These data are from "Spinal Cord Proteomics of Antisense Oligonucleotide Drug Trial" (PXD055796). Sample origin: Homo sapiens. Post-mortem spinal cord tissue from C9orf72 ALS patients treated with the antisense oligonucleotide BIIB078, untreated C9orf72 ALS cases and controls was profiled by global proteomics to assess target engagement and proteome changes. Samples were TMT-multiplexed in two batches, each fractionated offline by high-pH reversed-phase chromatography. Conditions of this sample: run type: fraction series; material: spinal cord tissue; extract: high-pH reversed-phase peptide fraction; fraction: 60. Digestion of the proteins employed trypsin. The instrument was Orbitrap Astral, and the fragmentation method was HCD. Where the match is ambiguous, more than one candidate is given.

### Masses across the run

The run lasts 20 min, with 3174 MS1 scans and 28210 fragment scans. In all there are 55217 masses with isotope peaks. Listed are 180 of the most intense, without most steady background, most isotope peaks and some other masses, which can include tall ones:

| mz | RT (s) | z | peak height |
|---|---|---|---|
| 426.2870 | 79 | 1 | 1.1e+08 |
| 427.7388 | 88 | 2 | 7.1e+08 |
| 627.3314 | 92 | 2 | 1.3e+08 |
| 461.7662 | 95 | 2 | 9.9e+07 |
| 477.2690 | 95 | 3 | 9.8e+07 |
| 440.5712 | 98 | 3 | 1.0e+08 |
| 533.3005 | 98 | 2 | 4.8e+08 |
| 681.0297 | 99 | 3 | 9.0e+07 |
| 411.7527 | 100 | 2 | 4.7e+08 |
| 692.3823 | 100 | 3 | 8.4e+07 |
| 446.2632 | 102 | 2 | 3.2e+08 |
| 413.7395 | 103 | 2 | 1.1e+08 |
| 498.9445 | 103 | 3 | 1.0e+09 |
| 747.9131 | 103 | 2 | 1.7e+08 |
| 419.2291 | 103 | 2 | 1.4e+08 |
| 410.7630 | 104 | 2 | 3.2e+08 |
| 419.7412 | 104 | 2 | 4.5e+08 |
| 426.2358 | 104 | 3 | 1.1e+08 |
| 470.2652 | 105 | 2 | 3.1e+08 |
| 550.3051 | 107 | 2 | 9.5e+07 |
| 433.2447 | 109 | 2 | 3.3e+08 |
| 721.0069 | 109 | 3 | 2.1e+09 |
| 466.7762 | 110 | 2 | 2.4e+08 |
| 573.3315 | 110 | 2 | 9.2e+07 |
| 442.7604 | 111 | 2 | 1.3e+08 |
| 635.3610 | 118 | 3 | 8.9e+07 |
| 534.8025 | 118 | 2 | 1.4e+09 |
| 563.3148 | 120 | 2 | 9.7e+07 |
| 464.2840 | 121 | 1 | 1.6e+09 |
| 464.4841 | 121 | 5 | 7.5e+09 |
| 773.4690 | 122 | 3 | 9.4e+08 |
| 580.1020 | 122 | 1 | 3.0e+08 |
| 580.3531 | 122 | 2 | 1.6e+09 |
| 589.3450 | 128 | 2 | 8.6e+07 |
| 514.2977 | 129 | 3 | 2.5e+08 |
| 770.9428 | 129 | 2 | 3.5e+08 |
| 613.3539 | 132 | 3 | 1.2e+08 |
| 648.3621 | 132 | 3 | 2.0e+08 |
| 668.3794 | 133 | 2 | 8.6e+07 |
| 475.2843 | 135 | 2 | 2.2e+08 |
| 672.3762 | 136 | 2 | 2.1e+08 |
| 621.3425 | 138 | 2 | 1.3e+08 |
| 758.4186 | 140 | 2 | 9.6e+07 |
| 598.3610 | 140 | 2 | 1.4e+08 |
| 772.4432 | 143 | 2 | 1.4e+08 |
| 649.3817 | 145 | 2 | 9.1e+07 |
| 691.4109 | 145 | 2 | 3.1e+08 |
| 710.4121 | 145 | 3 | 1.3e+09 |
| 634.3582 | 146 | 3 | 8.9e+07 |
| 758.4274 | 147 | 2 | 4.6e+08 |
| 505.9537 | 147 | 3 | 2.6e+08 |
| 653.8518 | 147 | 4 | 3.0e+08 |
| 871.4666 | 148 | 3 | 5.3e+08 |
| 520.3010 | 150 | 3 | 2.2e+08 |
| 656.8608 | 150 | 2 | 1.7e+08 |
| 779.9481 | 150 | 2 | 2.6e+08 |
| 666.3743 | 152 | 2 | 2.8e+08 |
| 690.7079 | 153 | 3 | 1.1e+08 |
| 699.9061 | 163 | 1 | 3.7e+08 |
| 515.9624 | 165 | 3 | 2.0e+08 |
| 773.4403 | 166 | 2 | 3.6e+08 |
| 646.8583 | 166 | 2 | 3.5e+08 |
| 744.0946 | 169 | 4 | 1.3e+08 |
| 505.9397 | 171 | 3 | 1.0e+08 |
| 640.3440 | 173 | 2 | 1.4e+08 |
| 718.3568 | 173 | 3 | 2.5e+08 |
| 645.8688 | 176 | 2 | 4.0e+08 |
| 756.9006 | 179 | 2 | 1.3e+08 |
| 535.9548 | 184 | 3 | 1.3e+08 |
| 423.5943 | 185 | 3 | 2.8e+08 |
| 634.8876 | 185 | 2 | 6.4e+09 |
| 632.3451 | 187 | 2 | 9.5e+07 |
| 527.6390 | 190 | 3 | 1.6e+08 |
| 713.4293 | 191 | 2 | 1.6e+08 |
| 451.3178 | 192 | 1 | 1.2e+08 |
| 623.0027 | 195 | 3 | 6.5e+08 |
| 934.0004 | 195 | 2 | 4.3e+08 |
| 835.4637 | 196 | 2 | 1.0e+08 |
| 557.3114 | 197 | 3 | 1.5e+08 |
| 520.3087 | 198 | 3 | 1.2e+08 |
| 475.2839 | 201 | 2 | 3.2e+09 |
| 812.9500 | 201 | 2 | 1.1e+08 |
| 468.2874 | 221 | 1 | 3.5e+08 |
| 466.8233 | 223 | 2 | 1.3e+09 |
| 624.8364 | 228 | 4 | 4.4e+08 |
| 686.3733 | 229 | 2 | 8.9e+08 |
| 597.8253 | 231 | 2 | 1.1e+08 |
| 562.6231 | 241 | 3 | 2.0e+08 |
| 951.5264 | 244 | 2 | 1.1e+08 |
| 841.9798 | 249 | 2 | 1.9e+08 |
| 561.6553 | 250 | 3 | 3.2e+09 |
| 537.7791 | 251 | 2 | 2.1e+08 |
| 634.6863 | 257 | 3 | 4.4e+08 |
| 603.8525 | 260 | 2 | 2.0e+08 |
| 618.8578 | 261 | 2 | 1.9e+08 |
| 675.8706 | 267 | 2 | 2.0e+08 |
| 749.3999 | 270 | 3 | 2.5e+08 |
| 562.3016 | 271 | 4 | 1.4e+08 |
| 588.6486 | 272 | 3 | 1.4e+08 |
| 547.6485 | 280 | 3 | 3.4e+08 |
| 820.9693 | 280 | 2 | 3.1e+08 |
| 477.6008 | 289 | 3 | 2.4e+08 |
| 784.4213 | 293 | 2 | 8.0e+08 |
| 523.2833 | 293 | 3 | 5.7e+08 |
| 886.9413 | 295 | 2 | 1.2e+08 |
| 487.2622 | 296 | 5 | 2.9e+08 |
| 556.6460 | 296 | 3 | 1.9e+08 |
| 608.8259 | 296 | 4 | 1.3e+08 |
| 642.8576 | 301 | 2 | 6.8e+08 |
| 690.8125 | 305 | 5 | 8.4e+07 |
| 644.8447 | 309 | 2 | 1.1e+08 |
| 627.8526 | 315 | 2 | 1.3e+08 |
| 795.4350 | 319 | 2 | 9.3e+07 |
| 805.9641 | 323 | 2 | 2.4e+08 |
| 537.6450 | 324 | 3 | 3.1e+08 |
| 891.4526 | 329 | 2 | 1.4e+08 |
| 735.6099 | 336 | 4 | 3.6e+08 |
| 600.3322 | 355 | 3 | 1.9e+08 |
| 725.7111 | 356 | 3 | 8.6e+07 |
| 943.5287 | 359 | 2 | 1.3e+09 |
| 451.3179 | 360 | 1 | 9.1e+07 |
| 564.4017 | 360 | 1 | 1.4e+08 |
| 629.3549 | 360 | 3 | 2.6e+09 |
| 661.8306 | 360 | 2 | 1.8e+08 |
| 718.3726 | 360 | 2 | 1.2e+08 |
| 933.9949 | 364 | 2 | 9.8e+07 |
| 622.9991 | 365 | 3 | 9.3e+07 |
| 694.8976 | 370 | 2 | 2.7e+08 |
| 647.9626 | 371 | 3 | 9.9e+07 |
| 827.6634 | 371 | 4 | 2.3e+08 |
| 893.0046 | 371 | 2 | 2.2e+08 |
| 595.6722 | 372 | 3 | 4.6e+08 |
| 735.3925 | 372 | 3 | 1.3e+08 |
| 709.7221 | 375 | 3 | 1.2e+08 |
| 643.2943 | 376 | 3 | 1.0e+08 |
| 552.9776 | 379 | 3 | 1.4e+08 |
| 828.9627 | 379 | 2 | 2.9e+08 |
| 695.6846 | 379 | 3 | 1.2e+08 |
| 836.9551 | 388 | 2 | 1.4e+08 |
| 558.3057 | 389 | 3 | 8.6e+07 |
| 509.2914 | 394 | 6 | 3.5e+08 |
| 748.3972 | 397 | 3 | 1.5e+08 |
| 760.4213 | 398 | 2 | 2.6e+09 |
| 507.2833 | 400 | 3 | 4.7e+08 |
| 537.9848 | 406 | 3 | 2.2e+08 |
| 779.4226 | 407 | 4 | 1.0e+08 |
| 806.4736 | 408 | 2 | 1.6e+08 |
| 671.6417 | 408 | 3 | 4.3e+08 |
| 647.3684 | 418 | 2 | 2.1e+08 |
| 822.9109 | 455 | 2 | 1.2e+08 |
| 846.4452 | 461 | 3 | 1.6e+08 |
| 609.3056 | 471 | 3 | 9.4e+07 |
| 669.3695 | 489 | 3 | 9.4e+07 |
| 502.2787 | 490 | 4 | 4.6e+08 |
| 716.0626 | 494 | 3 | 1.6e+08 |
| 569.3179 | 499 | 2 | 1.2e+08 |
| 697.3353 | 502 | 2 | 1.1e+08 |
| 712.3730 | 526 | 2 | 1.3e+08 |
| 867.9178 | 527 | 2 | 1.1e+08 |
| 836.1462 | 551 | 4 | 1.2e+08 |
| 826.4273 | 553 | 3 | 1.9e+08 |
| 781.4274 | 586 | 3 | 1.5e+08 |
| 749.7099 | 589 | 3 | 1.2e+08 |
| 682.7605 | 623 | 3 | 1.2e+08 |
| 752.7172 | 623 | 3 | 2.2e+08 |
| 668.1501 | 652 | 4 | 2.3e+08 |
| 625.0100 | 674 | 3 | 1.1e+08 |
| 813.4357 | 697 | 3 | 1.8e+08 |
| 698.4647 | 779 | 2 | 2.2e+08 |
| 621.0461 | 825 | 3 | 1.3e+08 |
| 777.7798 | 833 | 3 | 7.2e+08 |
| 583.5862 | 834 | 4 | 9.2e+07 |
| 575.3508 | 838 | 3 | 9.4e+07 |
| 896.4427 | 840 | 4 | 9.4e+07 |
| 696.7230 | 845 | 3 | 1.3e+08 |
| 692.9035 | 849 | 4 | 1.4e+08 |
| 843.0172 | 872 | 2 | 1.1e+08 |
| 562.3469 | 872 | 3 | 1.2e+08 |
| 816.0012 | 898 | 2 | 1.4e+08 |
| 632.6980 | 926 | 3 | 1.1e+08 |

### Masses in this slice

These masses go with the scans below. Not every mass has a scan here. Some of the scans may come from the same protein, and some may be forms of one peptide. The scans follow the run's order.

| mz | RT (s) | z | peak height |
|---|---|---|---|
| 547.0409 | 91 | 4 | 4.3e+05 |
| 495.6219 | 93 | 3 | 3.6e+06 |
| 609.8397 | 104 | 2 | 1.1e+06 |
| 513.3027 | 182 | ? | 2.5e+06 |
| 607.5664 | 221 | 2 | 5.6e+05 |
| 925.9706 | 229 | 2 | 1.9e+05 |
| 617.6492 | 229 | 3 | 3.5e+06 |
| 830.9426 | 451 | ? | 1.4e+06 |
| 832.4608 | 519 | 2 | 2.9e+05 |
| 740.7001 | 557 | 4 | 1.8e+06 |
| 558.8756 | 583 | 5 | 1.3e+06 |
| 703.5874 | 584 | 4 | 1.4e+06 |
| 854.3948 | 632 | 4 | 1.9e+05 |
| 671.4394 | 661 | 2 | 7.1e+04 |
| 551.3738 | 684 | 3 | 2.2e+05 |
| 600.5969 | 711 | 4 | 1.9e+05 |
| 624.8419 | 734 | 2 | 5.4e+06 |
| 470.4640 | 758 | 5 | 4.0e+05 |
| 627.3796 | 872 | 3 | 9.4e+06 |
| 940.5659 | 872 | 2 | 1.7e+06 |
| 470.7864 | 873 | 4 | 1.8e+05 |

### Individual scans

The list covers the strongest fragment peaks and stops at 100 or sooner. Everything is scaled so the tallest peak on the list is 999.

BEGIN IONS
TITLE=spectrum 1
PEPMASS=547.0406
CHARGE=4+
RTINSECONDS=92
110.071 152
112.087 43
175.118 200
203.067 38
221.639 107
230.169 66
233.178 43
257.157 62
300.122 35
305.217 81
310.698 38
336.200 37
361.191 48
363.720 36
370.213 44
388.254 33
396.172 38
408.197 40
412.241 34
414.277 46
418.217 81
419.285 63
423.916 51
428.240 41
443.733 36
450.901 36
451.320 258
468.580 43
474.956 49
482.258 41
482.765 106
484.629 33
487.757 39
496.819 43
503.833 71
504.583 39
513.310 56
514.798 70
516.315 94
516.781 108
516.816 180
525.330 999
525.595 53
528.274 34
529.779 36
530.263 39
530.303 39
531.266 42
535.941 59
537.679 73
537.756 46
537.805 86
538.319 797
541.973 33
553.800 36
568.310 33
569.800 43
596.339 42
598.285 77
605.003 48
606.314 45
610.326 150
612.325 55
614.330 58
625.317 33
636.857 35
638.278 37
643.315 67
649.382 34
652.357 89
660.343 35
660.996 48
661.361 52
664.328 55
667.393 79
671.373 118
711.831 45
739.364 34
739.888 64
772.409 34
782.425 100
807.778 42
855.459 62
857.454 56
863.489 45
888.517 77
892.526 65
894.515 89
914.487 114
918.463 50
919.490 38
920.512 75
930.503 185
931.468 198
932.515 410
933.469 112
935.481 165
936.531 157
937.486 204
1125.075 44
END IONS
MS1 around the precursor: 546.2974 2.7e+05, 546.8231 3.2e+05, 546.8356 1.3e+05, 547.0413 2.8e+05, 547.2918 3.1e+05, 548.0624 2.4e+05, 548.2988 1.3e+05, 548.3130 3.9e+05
Putative peptide: [TMTpro]-HASAPSHVQPSDSEK[TMTpro], probability 0.99
From: TBC1 domain family member 4 (TBC1D4, O60343)
Peak identities: 451.320 -> y1, 667.393 -> y3, 782.425 -> y4, 221.639 -> b1^2, 513.310 -> b2, 257.157 -> b2^2, 671.373 -> b4, 336.200 -> b4^2, 855.459 -> b6, 428.240 -> b6^2, 610.326 -> b9^2, 468.580 -> b11^3, 535.941 -> b13^3, 649.382 -> y3-H2O, 487.757 -> b7-H2O^2, 414.277 -> a1, 110.071 -> imm H

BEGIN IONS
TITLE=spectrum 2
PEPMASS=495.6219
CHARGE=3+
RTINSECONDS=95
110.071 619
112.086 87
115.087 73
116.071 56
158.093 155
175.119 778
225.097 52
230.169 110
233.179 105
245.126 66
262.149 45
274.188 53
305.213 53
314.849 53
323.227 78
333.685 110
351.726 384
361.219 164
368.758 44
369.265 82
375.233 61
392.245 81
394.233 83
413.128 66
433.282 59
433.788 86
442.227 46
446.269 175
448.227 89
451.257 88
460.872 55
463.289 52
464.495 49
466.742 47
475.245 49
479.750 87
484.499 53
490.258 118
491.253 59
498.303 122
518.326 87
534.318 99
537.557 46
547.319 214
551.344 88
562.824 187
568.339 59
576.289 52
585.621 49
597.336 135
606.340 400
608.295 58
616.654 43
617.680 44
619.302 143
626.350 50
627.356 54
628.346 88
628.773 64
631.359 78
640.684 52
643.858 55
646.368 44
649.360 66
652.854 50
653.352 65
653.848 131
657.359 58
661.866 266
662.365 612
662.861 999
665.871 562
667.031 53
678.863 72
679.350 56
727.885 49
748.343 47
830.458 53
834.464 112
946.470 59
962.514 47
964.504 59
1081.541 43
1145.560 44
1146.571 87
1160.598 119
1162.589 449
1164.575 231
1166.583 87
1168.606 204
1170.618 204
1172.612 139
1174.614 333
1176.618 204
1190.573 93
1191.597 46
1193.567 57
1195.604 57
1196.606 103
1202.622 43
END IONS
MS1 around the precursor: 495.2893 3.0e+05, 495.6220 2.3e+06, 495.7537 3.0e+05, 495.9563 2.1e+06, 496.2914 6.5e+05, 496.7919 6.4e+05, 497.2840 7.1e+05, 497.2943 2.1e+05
Putative peptide: [TMTpro]-K[TMTpro]EEESVR, probability 0.99
From: Synaptopodin-2 (SYNPO2, Q9UMS6) (or a close relative)
Peak identities: 175.119 -> y1, 274.188 -> y2, 361.219 -> y3, 490.258 -> y4, 619.302 -> y5, 748.343 -> y6, 369.265 -> b1^2, 498.303 -> b3^2, 562.824 -> b4^2, 606.340 -> b5^2, 158.093 -> y1-NH3, 597.336 -> b5-H2O^2, 112.086 -> imm R-NH3, 305.213 -> intact tag

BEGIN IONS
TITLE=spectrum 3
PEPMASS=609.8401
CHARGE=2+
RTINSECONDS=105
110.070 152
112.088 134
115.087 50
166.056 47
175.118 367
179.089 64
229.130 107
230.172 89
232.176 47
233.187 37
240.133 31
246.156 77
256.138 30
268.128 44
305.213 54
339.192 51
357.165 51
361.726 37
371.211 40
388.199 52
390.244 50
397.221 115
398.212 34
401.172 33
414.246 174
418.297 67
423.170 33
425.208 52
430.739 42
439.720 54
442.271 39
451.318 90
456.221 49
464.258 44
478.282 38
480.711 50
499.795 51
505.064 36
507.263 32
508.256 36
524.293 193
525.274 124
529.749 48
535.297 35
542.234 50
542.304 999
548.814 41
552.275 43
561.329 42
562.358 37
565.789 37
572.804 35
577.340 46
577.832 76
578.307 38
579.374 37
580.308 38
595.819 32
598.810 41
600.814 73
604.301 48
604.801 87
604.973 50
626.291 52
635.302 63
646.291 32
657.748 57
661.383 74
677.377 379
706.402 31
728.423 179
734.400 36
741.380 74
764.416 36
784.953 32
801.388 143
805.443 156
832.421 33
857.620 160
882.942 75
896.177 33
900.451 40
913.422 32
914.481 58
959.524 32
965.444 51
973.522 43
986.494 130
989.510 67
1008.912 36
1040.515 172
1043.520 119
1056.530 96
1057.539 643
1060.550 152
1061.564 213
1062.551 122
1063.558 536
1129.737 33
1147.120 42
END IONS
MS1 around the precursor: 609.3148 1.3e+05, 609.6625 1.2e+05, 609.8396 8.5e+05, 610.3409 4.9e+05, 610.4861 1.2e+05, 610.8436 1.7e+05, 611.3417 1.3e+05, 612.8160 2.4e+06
Putative peptide: [TMTpro]-LSGDQPAAR, probability 0.99
From: Treacle protein (TCOF1, Q13428)
Peak identities: 175.118 -> y1, 246.156 -> y2, 414.246 -> y4, 542.304 -> y5, 801.388 -> y8, 418.297 -> b1, 562.358 -> b3, 677.377 -> b4, 805.443 -> b5, 973.522 -> b7, 229.130 -> y2-NH3, 397.221 -> y4-NH3, 525.274 -> y5-NH3, 240.133 -> PAA internal, 112.088 -> imm R-NH3, 305.213 -> intact tag

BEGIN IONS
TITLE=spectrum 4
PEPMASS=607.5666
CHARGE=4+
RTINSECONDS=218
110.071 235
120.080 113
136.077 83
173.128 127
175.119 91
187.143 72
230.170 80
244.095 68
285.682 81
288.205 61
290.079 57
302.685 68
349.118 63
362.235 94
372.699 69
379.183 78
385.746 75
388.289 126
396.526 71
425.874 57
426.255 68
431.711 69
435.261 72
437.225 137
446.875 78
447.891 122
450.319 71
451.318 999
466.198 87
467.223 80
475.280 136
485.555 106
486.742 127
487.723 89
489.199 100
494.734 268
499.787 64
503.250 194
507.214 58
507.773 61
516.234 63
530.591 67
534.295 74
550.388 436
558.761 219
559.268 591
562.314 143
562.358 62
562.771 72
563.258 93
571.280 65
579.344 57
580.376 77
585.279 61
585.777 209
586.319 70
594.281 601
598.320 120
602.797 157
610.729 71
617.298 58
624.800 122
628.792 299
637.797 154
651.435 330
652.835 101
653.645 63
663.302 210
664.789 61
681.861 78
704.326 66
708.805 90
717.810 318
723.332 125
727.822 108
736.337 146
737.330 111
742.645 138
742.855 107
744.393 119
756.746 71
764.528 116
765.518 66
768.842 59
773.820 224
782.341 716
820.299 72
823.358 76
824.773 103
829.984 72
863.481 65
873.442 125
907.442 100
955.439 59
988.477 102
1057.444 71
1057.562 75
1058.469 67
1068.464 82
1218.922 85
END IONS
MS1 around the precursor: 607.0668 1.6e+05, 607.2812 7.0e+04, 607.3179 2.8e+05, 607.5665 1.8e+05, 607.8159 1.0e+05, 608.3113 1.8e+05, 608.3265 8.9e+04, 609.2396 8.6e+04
Putative peptide: [TMTpro]-STHNEDQASC[Carbamidomethyl]EVLTVK[TMTpro] isolated at M+1, probability 0.99
From: Protein phosphatase 1H (PPM1H, Q9ULR3)
Peak identities: 451.318 -> y1, 550.388 -> y2, 651.435 -> y3, 764.528 -> y4, 744.393 -> b4, 372.699 -> b4^2, 873.442 -> b5, 437.225 -> b5^2, 988.477 -> b6, 494.734 -> b6^2, 558.761 -> b7^2, 594.281 -> b8^2, 637.797 -> b9^2, 717.810 -> b10^2, 782.341 -> b11^2, 475.280 -> b2-H2O, 585.279 -> b8-H2O^2, 585.777 -> b8-NH3^2, 628.792 -> b9-H2O^2, 708.805 -> b10-H2O^2, 773.820 -> b11-NH3^2, 823.358 -> b12-NH3^2, 290.079 -> C[Carbamidomethyl]E internal, 110.071 -> imm H, 559.268 -> b7^2+i

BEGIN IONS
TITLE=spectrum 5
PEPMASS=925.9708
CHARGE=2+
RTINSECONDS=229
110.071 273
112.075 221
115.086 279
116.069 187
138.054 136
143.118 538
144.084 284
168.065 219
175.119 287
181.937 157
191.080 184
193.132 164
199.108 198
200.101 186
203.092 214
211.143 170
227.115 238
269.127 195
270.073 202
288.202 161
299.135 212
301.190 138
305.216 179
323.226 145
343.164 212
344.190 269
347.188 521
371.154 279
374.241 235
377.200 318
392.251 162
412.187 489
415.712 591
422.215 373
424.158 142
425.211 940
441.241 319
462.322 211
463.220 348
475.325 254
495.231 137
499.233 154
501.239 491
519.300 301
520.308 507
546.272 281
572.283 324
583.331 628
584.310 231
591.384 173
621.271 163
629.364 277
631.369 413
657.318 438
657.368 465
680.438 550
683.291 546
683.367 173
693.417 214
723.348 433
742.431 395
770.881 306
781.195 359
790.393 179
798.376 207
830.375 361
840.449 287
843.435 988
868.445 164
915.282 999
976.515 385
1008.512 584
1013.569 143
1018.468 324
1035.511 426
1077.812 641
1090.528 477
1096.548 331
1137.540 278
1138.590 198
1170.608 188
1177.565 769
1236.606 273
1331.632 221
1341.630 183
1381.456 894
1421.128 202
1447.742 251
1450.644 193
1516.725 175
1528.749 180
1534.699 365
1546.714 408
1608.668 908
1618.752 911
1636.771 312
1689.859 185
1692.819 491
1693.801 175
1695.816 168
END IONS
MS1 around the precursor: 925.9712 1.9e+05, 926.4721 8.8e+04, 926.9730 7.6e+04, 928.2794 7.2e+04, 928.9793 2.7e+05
Putative peptide: [TMTpro]-SQHGEPLLMEYSR, probability 0.99
From: Galactose-1-phosphate uridylyltransferase (GALT, P07902)
Peak identities: 175.119 -> y1, 425.211 -> y3, 798.376 -> y6, 1008.512 -> y8, 1137.540 -> y9, 1331.632 -> y11, 392.251 -> b1, 520.308 -> b2, 657.368 -> b3, 843.435 -> b5, 1177.565 -> y10-NH3, 657.318 -> y11-H2O^2, 629.364 -> a3, 110.071 -> imm H, 305.216 -> intact tag

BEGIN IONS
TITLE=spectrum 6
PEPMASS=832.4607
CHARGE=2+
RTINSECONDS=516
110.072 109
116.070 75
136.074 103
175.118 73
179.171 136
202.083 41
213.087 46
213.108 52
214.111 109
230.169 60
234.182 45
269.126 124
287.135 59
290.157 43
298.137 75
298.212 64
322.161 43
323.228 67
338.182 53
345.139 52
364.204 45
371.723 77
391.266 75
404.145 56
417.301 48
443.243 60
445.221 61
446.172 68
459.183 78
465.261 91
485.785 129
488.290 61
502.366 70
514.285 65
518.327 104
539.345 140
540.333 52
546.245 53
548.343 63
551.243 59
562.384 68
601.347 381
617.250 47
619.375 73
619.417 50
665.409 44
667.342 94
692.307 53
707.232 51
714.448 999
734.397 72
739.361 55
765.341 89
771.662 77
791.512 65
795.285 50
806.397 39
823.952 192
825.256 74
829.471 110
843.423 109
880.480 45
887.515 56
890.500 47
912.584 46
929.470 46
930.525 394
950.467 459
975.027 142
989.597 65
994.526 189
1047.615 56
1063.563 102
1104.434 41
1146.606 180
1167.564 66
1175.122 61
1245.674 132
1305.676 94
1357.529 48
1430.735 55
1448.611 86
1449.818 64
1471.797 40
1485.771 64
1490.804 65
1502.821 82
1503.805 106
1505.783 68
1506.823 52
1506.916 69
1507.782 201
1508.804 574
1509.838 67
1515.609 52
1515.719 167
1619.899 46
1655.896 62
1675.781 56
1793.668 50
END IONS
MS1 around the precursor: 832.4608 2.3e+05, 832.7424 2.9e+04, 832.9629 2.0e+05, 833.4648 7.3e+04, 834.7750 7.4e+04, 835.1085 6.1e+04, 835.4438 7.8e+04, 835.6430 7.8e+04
Putative peptide: [TMTpro]-NVTDTDILALER, probability 0.99
From: Golgi pH regulator A (GPR89A, B7ZAQ6)
Peak identities: 175.118 -> y1, 488.290 -> y4, 714.448 -> y6, 829.471 -> y7, 930.525 -> y8, 1146.606 -> y10, 1245.674 -> y11, 518.327 -> b2, 619.375 -> b3, 734.397 -> b4, 950.467 -> b6, 1063.563 -> b7, 287.135 -> y2-NH3, 1471.797 -> b11-H2O, 391.266 -> a1, 823.952 -> precursor-NH3^2, 298.212 -> ILA internal

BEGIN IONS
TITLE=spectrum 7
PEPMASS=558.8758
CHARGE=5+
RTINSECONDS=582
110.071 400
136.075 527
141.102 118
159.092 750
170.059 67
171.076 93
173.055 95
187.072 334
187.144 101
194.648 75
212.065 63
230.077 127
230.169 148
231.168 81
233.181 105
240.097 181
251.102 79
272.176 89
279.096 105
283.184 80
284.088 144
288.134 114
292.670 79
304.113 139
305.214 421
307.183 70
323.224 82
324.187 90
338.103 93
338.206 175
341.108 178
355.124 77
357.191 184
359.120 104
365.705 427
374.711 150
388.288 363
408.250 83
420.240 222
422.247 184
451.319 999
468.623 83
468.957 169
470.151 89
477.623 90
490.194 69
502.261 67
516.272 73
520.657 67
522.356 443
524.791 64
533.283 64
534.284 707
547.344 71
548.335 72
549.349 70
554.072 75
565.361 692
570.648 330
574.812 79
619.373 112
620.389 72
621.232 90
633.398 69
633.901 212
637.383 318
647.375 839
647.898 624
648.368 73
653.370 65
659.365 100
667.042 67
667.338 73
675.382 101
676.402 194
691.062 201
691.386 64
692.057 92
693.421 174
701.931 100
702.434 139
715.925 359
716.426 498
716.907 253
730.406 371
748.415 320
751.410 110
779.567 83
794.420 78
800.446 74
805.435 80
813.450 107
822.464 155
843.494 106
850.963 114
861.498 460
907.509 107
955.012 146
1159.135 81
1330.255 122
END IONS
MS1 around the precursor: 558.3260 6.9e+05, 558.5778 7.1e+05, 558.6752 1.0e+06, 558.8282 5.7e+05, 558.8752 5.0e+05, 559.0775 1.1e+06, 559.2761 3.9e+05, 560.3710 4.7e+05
Putative peptide: [TMTpro]-DNLTLWTSDMQGDGEEQNK[TMTpro] isolated at M+1, probability 0.99
From: 14-3-3 protein epsilon (YWHAE, P62258)
Peak identities: 451.319 -> y1, 565.361 -> y2, 283.184 -> y2^2, 693.421 -> y3, 822.464 -> y4, 420.240 -> b1, 534.284 -> b2, 748.415 -> b4, 861.498 -> b5, 548.335 -> y2-NH3, 805.435 -> y4-NH3, 516.272 -> b2-H2O, 730.406 -> b4-H2O, 843.494 -> b5-H2O, 619.373 -> a3, 230.077 -> GDG internal, 304.113 -> TSD internal, 359.120 -> GDGE internal, 490.194 -> WTSD internal, 159.092 -> imm W, 305.214 -> intact tag

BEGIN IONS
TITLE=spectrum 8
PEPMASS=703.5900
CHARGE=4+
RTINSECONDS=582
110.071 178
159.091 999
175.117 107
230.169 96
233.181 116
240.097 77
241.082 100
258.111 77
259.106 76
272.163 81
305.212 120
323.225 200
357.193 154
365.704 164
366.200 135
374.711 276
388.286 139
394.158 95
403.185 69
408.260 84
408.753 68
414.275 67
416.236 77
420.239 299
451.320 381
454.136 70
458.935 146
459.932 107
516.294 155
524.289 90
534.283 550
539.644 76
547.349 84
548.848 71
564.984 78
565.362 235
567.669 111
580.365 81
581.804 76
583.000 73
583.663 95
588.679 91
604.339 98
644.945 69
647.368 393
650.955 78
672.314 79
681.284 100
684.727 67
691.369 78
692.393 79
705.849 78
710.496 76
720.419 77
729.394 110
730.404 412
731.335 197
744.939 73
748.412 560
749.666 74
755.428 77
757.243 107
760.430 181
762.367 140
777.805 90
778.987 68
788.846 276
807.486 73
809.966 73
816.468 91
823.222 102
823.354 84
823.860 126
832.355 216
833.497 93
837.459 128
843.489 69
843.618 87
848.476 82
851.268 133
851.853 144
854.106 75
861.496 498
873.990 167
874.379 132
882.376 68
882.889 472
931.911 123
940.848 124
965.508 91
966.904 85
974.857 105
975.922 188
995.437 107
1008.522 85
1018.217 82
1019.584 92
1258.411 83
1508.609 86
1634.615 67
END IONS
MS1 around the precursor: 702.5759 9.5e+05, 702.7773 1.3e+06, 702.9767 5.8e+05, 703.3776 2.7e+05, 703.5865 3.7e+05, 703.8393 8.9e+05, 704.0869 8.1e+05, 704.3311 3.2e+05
Putative peptide: [TMTpro]-DNLTLWTSDMQGDGEEQNK[TMTpro] and a sodium ion in place of a proton (+21.982 Da), position not fixed by the fragments, probability 0.90
From: 14-3-3 protein epsilon (YWHAE, P62258)
Peak identities: 451.320 -> y1, 565.362 -> y2, 1008.522 -> y6, 731.335 -> y10^2, 788.846 -> y11^2, 832.355 -> y12^2, 882.889 -> y13^2, 975.922 -> y14^2, 420.239 -> b1, 534.283 -> b2, 647.368 -> b3, 748.412 -> b4, 861.496 -> b5, 547.349 -> y2-H2O, 823.354 -> y12-H2O^2, 874.379 -> y13-NH3^2, 966.904 -> y14-H2O^2, 730.404 -> b4-H2O, 843.489 -> b5-H2O, 720.419 -> a4, 833.497 -> a5, 454.136 -> MQGD[Cation:Na] internal, 159.091 -> imm W, 305.212 -> intact tag, 823.860 -> y12-H2O^2+i

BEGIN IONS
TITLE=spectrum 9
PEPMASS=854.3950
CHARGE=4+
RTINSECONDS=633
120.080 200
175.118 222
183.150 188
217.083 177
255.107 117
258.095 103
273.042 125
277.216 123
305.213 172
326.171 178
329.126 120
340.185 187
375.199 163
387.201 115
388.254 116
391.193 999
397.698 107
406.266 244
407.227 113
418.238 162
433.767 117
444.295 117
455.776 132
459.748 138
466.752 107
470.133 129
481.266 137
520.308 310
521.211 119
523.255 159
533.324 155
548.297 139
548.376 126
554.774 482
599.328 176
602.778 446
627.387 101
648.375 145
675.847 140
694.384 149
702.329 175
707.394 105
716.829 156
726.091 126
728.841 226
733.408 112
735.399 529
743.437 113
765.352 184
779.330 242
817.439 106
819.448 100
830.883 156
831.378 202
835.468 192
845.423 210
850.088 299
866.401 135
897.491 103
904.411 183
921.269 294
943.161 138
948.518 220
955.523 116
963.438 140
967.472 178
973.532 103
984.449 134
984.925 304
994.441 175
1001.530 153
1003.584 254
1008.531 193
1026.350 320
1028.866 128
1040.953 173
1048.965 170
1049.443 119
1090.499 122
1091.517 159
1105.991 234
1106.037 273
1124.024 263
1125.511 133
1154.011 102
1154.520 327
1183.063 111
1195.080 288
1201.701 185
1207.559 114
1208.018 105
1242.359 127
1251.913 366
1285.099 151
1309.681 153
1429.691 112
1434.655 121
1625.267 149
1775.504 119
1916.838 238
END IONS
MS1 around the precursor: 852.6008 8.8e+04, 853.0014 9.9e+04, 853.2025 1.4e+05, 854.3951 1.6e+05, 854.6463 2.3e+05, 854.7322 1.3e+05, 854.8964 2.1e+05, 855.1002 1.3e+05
Putative peptide: [TMTpro]-TNTNVNC[Carbamidomethyl]PIEC[Carbamidomethyl]FMPLDVQADREDSRE, probability 0.99
From: Fibronectin (FN1, P02751)
Peak identities: 391.193 -> y3, 602.778 -> y10^2, 716.829 -> y12^2, 765.352 -> y13^2, 830.883 -> y14^2, 904.411 -> y15^2, 984.449 -> y16^2, 1048.965 -> y17^2, 1154.011 -> y19^2, 406.266 -> b1, 520.308 -> b2, 735.399 -> b4, 948.518 -> b6, 817.439 -> b5-NH3, 1091.517 -> b7-NH3, 1429.691 -> b10-H2O, 1625.267 -> b25-H2O^2, 326.171 -> PLD internal, 340.185 -> PIE internal, 120.080 -> imm F, 305.213 -> intact tag, 831.378 -> y14^2+i

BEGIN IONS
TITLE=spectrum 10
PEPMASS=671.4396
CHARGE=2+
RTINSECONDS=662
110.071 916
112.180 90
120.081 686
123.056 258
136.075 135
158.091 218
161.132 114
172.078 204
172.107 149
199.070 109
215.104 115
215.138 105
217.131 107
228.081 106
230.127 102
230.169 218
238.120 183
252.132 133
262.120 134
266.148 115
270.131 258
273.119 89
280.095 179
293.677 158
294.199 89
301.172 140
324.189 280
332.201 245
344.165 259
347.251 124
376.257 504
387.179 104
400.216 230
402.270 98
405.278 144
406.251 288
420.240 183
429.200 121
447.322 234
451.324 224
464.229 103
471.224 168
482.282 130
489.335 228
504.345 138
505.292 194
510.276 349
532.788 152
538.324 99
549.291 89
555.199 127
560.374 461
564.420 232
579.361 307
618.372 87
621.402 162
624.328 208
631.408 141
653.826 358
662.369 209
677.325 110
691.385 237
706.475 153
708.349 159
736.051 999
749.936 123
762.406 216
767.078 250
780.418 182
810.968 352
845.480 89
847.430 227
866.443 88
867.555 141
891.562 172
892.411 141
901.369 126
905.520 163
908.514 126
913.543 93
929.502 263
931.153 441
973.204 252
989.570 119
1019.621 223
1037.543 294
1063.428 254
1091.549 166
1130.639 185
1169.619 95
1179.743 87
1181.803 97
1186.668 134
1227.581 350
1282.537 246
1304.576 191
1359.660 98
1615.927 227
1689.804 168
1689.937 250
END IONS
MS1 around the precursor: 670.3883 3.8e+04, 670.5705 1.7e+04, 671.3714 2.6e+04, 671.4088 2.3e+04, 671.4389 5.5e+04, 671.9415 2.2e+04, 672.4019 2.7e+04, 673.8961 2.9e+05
Putative peptide: [TMTpro]-ALAAFLK[TMTpro], probability 0.85; alternatively other, probability 0.15
From: Small ribosomal subunit protein eS19 (RPS19, P39019)
Peak identities: 451.324 -> y1, 376.257 -> b1, 489.335 -> b2, 560.374 -> b3, 631.408 -> b4, 891.562 -> b6, 120.081 -> imm F

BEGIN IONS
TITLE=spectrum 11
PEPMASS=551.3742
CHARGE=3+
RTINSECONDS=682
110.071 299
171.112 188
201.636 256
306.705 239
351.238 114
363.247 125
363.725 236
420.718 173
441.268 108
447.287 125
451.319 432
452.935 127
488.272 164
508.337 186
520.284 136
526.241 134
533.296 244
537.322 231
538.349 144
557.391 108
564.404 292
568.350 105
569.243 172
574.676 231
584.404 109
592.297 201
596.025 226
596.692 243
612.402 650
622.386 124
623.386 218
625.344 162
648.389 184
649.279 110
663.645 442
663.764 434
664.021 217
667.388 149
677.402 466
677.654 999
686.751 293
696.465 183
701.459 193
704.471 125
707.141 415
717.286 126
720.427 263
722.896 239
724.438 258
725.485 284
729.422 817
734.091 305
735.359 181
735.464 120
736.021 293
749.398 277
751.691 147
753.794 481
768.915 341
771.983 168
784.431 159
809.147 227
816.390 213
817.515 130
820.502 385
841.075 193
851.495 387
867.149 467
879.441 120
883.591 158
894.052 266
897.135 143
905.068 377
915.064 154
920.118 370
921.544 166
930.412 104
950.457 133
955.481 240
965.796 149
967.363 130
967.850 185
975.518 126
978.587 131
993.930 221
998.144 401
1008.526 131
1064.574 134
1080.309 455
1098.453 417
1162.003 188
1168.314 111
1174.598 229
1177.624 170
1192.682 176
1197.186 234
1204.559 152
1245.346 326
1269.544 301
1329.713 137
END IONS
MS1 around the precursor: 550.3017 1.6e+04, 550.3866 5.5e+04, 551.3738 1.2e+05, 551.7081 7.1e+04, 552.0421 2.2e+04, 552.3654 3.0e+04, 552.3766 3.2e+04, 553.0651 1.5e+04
Putative peptide: [TMTpro]-PPILIIHLK[TMTpro], probability 0.60; alternatively other, probability 0.40
From: Ubiquitin carboxyl-terminal hydrolase 32 (USP32, Q8NFA0), if the peptide is right
Peak identities: 451.319 -> y1, 564.404 -> y2, 701.459 -> y3, 351.238 -> y3^2, 612.402 -> b3, 725.485 -> b4, 584.404 -> a3, 110.071 -> imm H

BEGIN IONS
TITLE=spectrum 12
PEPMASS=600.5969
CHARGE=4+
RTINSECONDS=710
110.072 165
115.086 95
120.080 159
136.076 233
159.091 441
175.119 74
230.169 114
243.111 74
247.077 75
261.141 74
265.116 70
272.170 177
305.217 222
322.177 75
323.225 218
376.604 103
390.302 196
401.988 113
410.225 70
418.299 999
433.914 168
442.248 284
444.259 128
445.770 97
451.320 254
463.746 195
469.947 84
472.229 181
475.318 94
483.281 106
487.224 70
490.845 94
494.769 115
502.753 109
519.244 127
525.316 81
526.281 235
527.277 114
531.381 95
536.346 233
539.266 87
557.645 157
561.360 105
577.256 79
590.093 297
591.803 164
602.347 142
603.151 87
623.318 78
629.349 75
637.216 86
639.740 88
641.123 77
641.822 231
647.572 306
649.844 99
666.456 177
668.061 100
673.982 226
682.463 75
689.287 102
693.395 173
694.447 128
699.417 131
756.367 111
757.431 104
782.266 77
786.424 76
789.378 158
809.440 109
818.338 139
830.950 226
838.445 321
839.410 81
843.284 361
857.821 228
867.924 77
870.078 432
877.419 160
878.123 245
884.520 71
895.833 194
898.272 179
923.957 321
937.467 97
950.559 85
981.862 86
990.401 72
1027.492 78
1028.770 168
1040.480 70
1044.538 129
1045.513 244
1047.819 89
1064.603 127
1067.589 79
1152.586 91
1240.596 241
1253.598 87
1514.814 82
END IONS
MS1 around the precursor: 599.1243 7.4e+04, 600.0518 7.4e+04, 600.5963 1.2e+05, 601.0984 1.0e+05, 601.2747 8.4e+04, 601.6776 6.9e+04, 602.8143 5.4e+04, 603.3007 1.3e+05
Putative peptide: no peptide assigned

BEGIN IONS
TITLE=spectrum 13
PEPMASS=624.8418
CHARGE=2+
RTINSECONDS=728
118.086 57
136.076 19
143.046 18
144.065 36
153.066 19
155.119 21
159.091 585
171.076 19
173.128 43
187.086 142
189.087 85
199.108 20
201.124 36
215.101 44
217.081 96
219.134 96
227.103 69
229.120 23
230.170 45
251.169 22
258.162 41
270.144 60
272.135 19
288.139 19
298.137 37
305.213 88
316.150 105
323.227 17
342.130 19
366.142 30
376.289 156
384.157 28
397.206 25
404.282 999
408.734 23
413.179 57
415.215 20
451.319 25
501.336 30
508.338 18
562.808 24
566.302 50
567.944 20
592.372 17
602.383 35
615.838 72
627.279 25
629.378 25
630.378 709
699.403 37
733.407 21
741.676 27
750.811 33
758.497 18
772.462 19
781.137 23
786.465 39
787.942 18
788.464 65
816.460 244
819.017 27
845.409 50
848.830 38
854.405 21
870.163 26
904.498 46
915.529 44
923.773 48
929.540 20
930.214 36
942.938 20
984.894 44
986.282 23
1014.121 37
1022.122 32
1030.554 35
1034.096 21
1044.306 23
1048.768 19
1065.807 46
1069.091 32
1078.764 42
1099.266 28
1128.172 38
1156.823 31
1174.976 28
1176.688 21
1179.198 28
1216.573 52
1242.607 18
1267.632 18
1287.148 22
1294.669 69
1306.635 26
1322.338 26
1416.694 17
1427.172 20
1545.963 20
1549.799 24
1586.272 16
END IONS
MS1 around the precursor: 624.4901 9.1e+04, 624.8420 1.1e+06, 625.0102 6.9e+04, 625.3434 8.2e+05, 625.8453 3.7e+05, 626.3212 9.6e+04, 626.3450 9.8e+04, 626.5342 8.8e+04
Putative peptide: [TMTpro]-VPEWVDTV, probability 0.99
From: Small ribosomal subunit protein eS19 (RPS19, P39019)
Peak identities: 118.086 -> y1, 219.134 -> y2, 845.409 -> y7, 404.282 -> b1, 501.336 -> b2, 630.378 -> b3, 816.460 -> b4, 915.529 -> b5, 1030.554 -> b6, 201.124 -> y2-H2O, 316.150 -> y3-H2O, 415.215 -> y4-H2O, 376.289 -> a1, 602.383 -> a3, 788.464 -> a4, 615.838 -> precursor-H2O^2, 189.087 -> DT-CO internal, 199.108 -> PE-CO internal, 215.101 -> VD internal, 217.081 -> DT internal, 227.103 -> PE internal, 413.179 -> PEW internal, 627.279 -> PEWVD internal, 159.091 -> imm W, 305.213 -> intact tag

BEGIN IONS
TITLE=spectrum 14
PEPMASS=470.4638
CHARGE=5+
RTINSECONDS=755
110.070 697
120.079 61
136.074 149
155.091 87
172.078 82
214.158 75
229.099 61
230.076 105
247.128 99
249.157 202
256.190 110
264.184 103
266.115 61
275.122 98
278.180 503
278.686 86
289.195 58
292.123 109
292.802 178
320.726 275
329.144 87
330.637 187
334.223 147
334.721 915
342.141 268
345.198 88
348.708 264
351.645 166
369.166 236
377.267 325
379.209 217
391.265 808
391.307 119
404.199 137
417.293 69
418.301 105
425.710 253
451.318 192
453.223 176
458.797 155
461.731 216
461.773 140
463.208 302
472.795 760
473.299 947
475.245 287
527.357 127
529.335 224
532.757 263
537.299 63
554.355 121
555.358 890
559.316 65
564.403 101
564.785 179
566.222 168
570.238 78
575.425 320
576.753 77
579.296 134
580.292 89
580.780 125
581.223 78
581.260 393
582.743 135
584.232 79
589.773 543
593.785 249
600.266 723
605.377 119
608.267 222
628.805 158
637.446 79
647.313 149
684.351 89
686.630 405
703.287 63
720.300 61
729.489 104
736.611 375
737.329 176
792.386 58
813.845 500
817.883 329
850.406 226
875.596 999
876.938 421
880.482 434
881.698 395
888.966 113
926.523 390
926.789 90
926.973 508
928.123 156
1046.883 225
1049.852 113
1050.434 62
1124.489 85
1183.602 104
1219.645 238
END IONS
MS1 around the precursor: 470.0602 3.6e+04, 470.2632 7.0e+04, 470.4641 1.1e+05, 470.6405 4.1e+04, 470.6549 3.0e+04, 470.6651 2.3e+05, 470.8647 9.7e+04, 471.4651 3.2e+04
Putative peptide: [TMTpro]-LHLIYLINDVLHHC[Carbamidomethyl]QR, probability 0.99
From: Calcium homeostasis endoplasmic reticulum protein (CHERP, Q8IWX8)
Peak identities: 463.208 -> y3, 600.266 -> y4, 737.329 -> y5, 369.166 -> y5^2, 850.406 -> y6, 425.710 -> y6^2, 475.245 -> y7^2, 532.757 -> y8^2, 589.773 -> y9^2, 418.301 -> b1, 555.358 -> b2, 278.180 -> b2^2, 334.721 -> b3^2, 391.265 -> b4^2, 472.795 -> b5^2, 529.335 -> b6^2, 292.123 -> y4-NH3^2, 720.300 -> y5-NH3, 580.780 -> y9-H2O^2, 581.260 -> y9-NH3^2, 888.966 -> y14-NH3^2, 527.357 -> a2, 329.144 -> NDV internal, 110.070 -> imm H, 136.074 -> imm Y

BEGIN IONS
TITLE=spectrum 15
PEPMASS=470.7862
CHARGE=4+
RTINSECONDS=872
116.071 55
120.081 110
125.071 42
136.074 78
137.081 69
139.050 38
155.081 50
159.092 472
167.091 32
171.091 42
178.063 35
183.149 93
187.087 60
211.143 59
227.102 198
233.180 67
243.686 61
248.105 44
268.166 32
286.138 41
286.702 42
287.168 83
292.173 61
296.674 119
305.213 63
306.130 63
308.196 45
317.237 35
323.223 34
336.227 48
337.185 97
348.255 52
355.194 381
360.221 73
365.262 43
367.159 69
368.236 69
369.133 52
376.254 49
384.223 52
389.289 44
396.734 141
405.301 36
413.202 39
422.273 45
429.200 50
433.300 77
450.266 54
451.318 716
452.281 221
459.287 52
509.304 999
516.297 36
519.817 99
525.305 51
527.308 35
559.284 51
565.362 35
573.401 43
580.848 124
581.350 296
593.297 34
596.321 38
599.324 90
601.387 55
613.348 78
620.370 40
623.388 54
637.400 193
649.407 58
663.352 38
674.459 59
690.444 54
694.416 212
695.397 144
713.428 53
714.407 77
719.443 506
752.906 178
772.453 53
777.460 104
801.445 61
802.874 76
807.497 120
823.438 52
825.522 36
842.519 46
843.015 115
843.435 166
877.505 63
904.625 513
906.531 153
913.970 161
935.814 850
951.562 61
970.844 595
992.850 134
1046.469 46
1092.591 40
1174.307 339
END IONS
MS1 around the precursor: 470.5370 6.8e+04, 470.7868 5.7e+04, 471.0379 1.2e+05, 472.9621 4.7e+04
Putative peptide: [TMTpro]-FGPIPLGSLGWK[TMTpro], probability 0.99
From: NADH dehydrogenase [ubiquinone] 1 alpha subcomplex subunit 9, mitochondrial (NDUFA9, Q16795)
Peak identities: 451.318 -> y1, 637.400 -> y2, 694.416 -> y3, 807.497 -> y4, 951.562 -> y6, 581.350 -> y8^2, 452.281 -> b1, 509.304 -> b2, 719.443 -> b4, 620.370 -> y2-NH3, 877.505 -> y5-NH3, 268.166 -> GPI internal, 308.196 -> PIP internal, 355.194 -> PLGS internal, 525.305 -> PLGSLG internal, 120.081 -> imm F, 159.092 -> imm W, 305.213 -> intact tag

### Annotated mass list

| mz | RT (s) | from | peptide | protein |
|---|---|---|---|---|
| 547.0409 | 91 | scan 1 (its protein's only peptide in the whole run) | [TMTpro]-HASAPSHVQPSDSEK[TMTpro] | TBC1D4 (rests on one peptide) |
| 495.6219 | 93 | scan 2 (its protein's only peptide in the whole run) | [TMTpro]-K[TMTpro]EEESVR | SYNPO2 (or a close relative) (rests on one peptide) |
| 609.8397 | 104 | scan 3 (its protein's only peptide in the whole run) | [TMTpro]-LSGDQPAAR | TCOF1 (rests on one peptide) |
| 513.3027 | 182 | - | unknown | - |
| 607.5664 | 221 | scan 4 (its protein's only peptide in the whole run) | [TMTpro]-STHNEDQASC[Carbamidomethyl]EVLTVK[TMTpro] isolated at M+1 | PPM1H (rests on one peptide) |
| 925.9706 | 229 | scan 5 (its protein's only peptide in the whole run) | [TMTpro]-SQHGEPLLMEYSR | GALT (rests on one peptide) |
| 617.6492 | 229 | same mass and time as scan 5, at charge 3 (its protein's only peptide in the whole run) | [TMTpro]-SQHGEPLLMEYSR | GALT (rests on one peptide) |
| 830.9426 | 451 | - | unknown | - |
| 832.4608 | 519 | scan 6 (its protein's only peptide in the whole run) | [TMTpro]-NVTDTDILALER | GPR89A (rests on one peptide) |
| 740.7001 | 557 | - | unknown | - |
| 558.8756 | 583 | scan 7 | [TMTpro]-DNLTLWTSDMQGDGEEQNK[TMTpro] isolated at M+1 | YWHAE |
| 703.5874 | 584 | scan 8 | [TMTpro]-DNLTLWTSDMQGDGEEQNK[TMTpro], carrying a sodium ion in place of a proton (+21.982 Da) at an undetermined site | YWHAE |
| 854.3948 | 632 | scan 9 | [TMTpro]-TNTNVNC[Carbamidomethyl]PIEC[Carbamidomethyl]FMPLDVQADREDSRE | FN1 |
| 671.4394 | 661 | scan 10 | [TMTpro]-ALAAFLK[TMTpro] | RPS19 |
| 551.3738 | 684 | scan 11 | [TMTpro]-PPILIIHLK[TMTpro] (uncertain) | USP32, if the peptide is right |
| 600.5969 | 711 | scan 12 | unknown | - |
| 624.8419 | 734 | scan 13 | [TMTpro]-VPEWVDTV | RPS19 |
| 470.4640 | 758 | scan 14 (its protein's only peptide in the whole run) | [TMTpro]-LHLIYLINDVLHHC[Carbamidomethyl]QR | CHERP (rests on one peptide) |
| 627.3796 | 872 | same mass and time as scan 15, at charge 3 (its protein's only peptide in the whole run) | [TMTpro]-FGPIPLGSLGWK[TMTpro] | NDUFA9 (rests on one peptide) |
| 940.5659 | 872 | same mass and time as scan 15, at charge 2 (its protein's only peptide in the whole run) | [TMTpro]-FGPIPLGSLGWK[TMTpro] | NDUFA9 (rests on one peptide) |
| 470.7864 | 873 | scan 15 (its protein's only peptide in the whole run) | [TMTpro]-FGPIPLGSLGWK[TMTpro] | NDUFA9 (rests on one peptide) |

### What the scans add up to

- Scans 10 and 13: 2 peptides of Small ribosomal subunit protein eS19 (RPS19, P39019). These scans cover residues 17-23 and 30-37 of its 145 residues.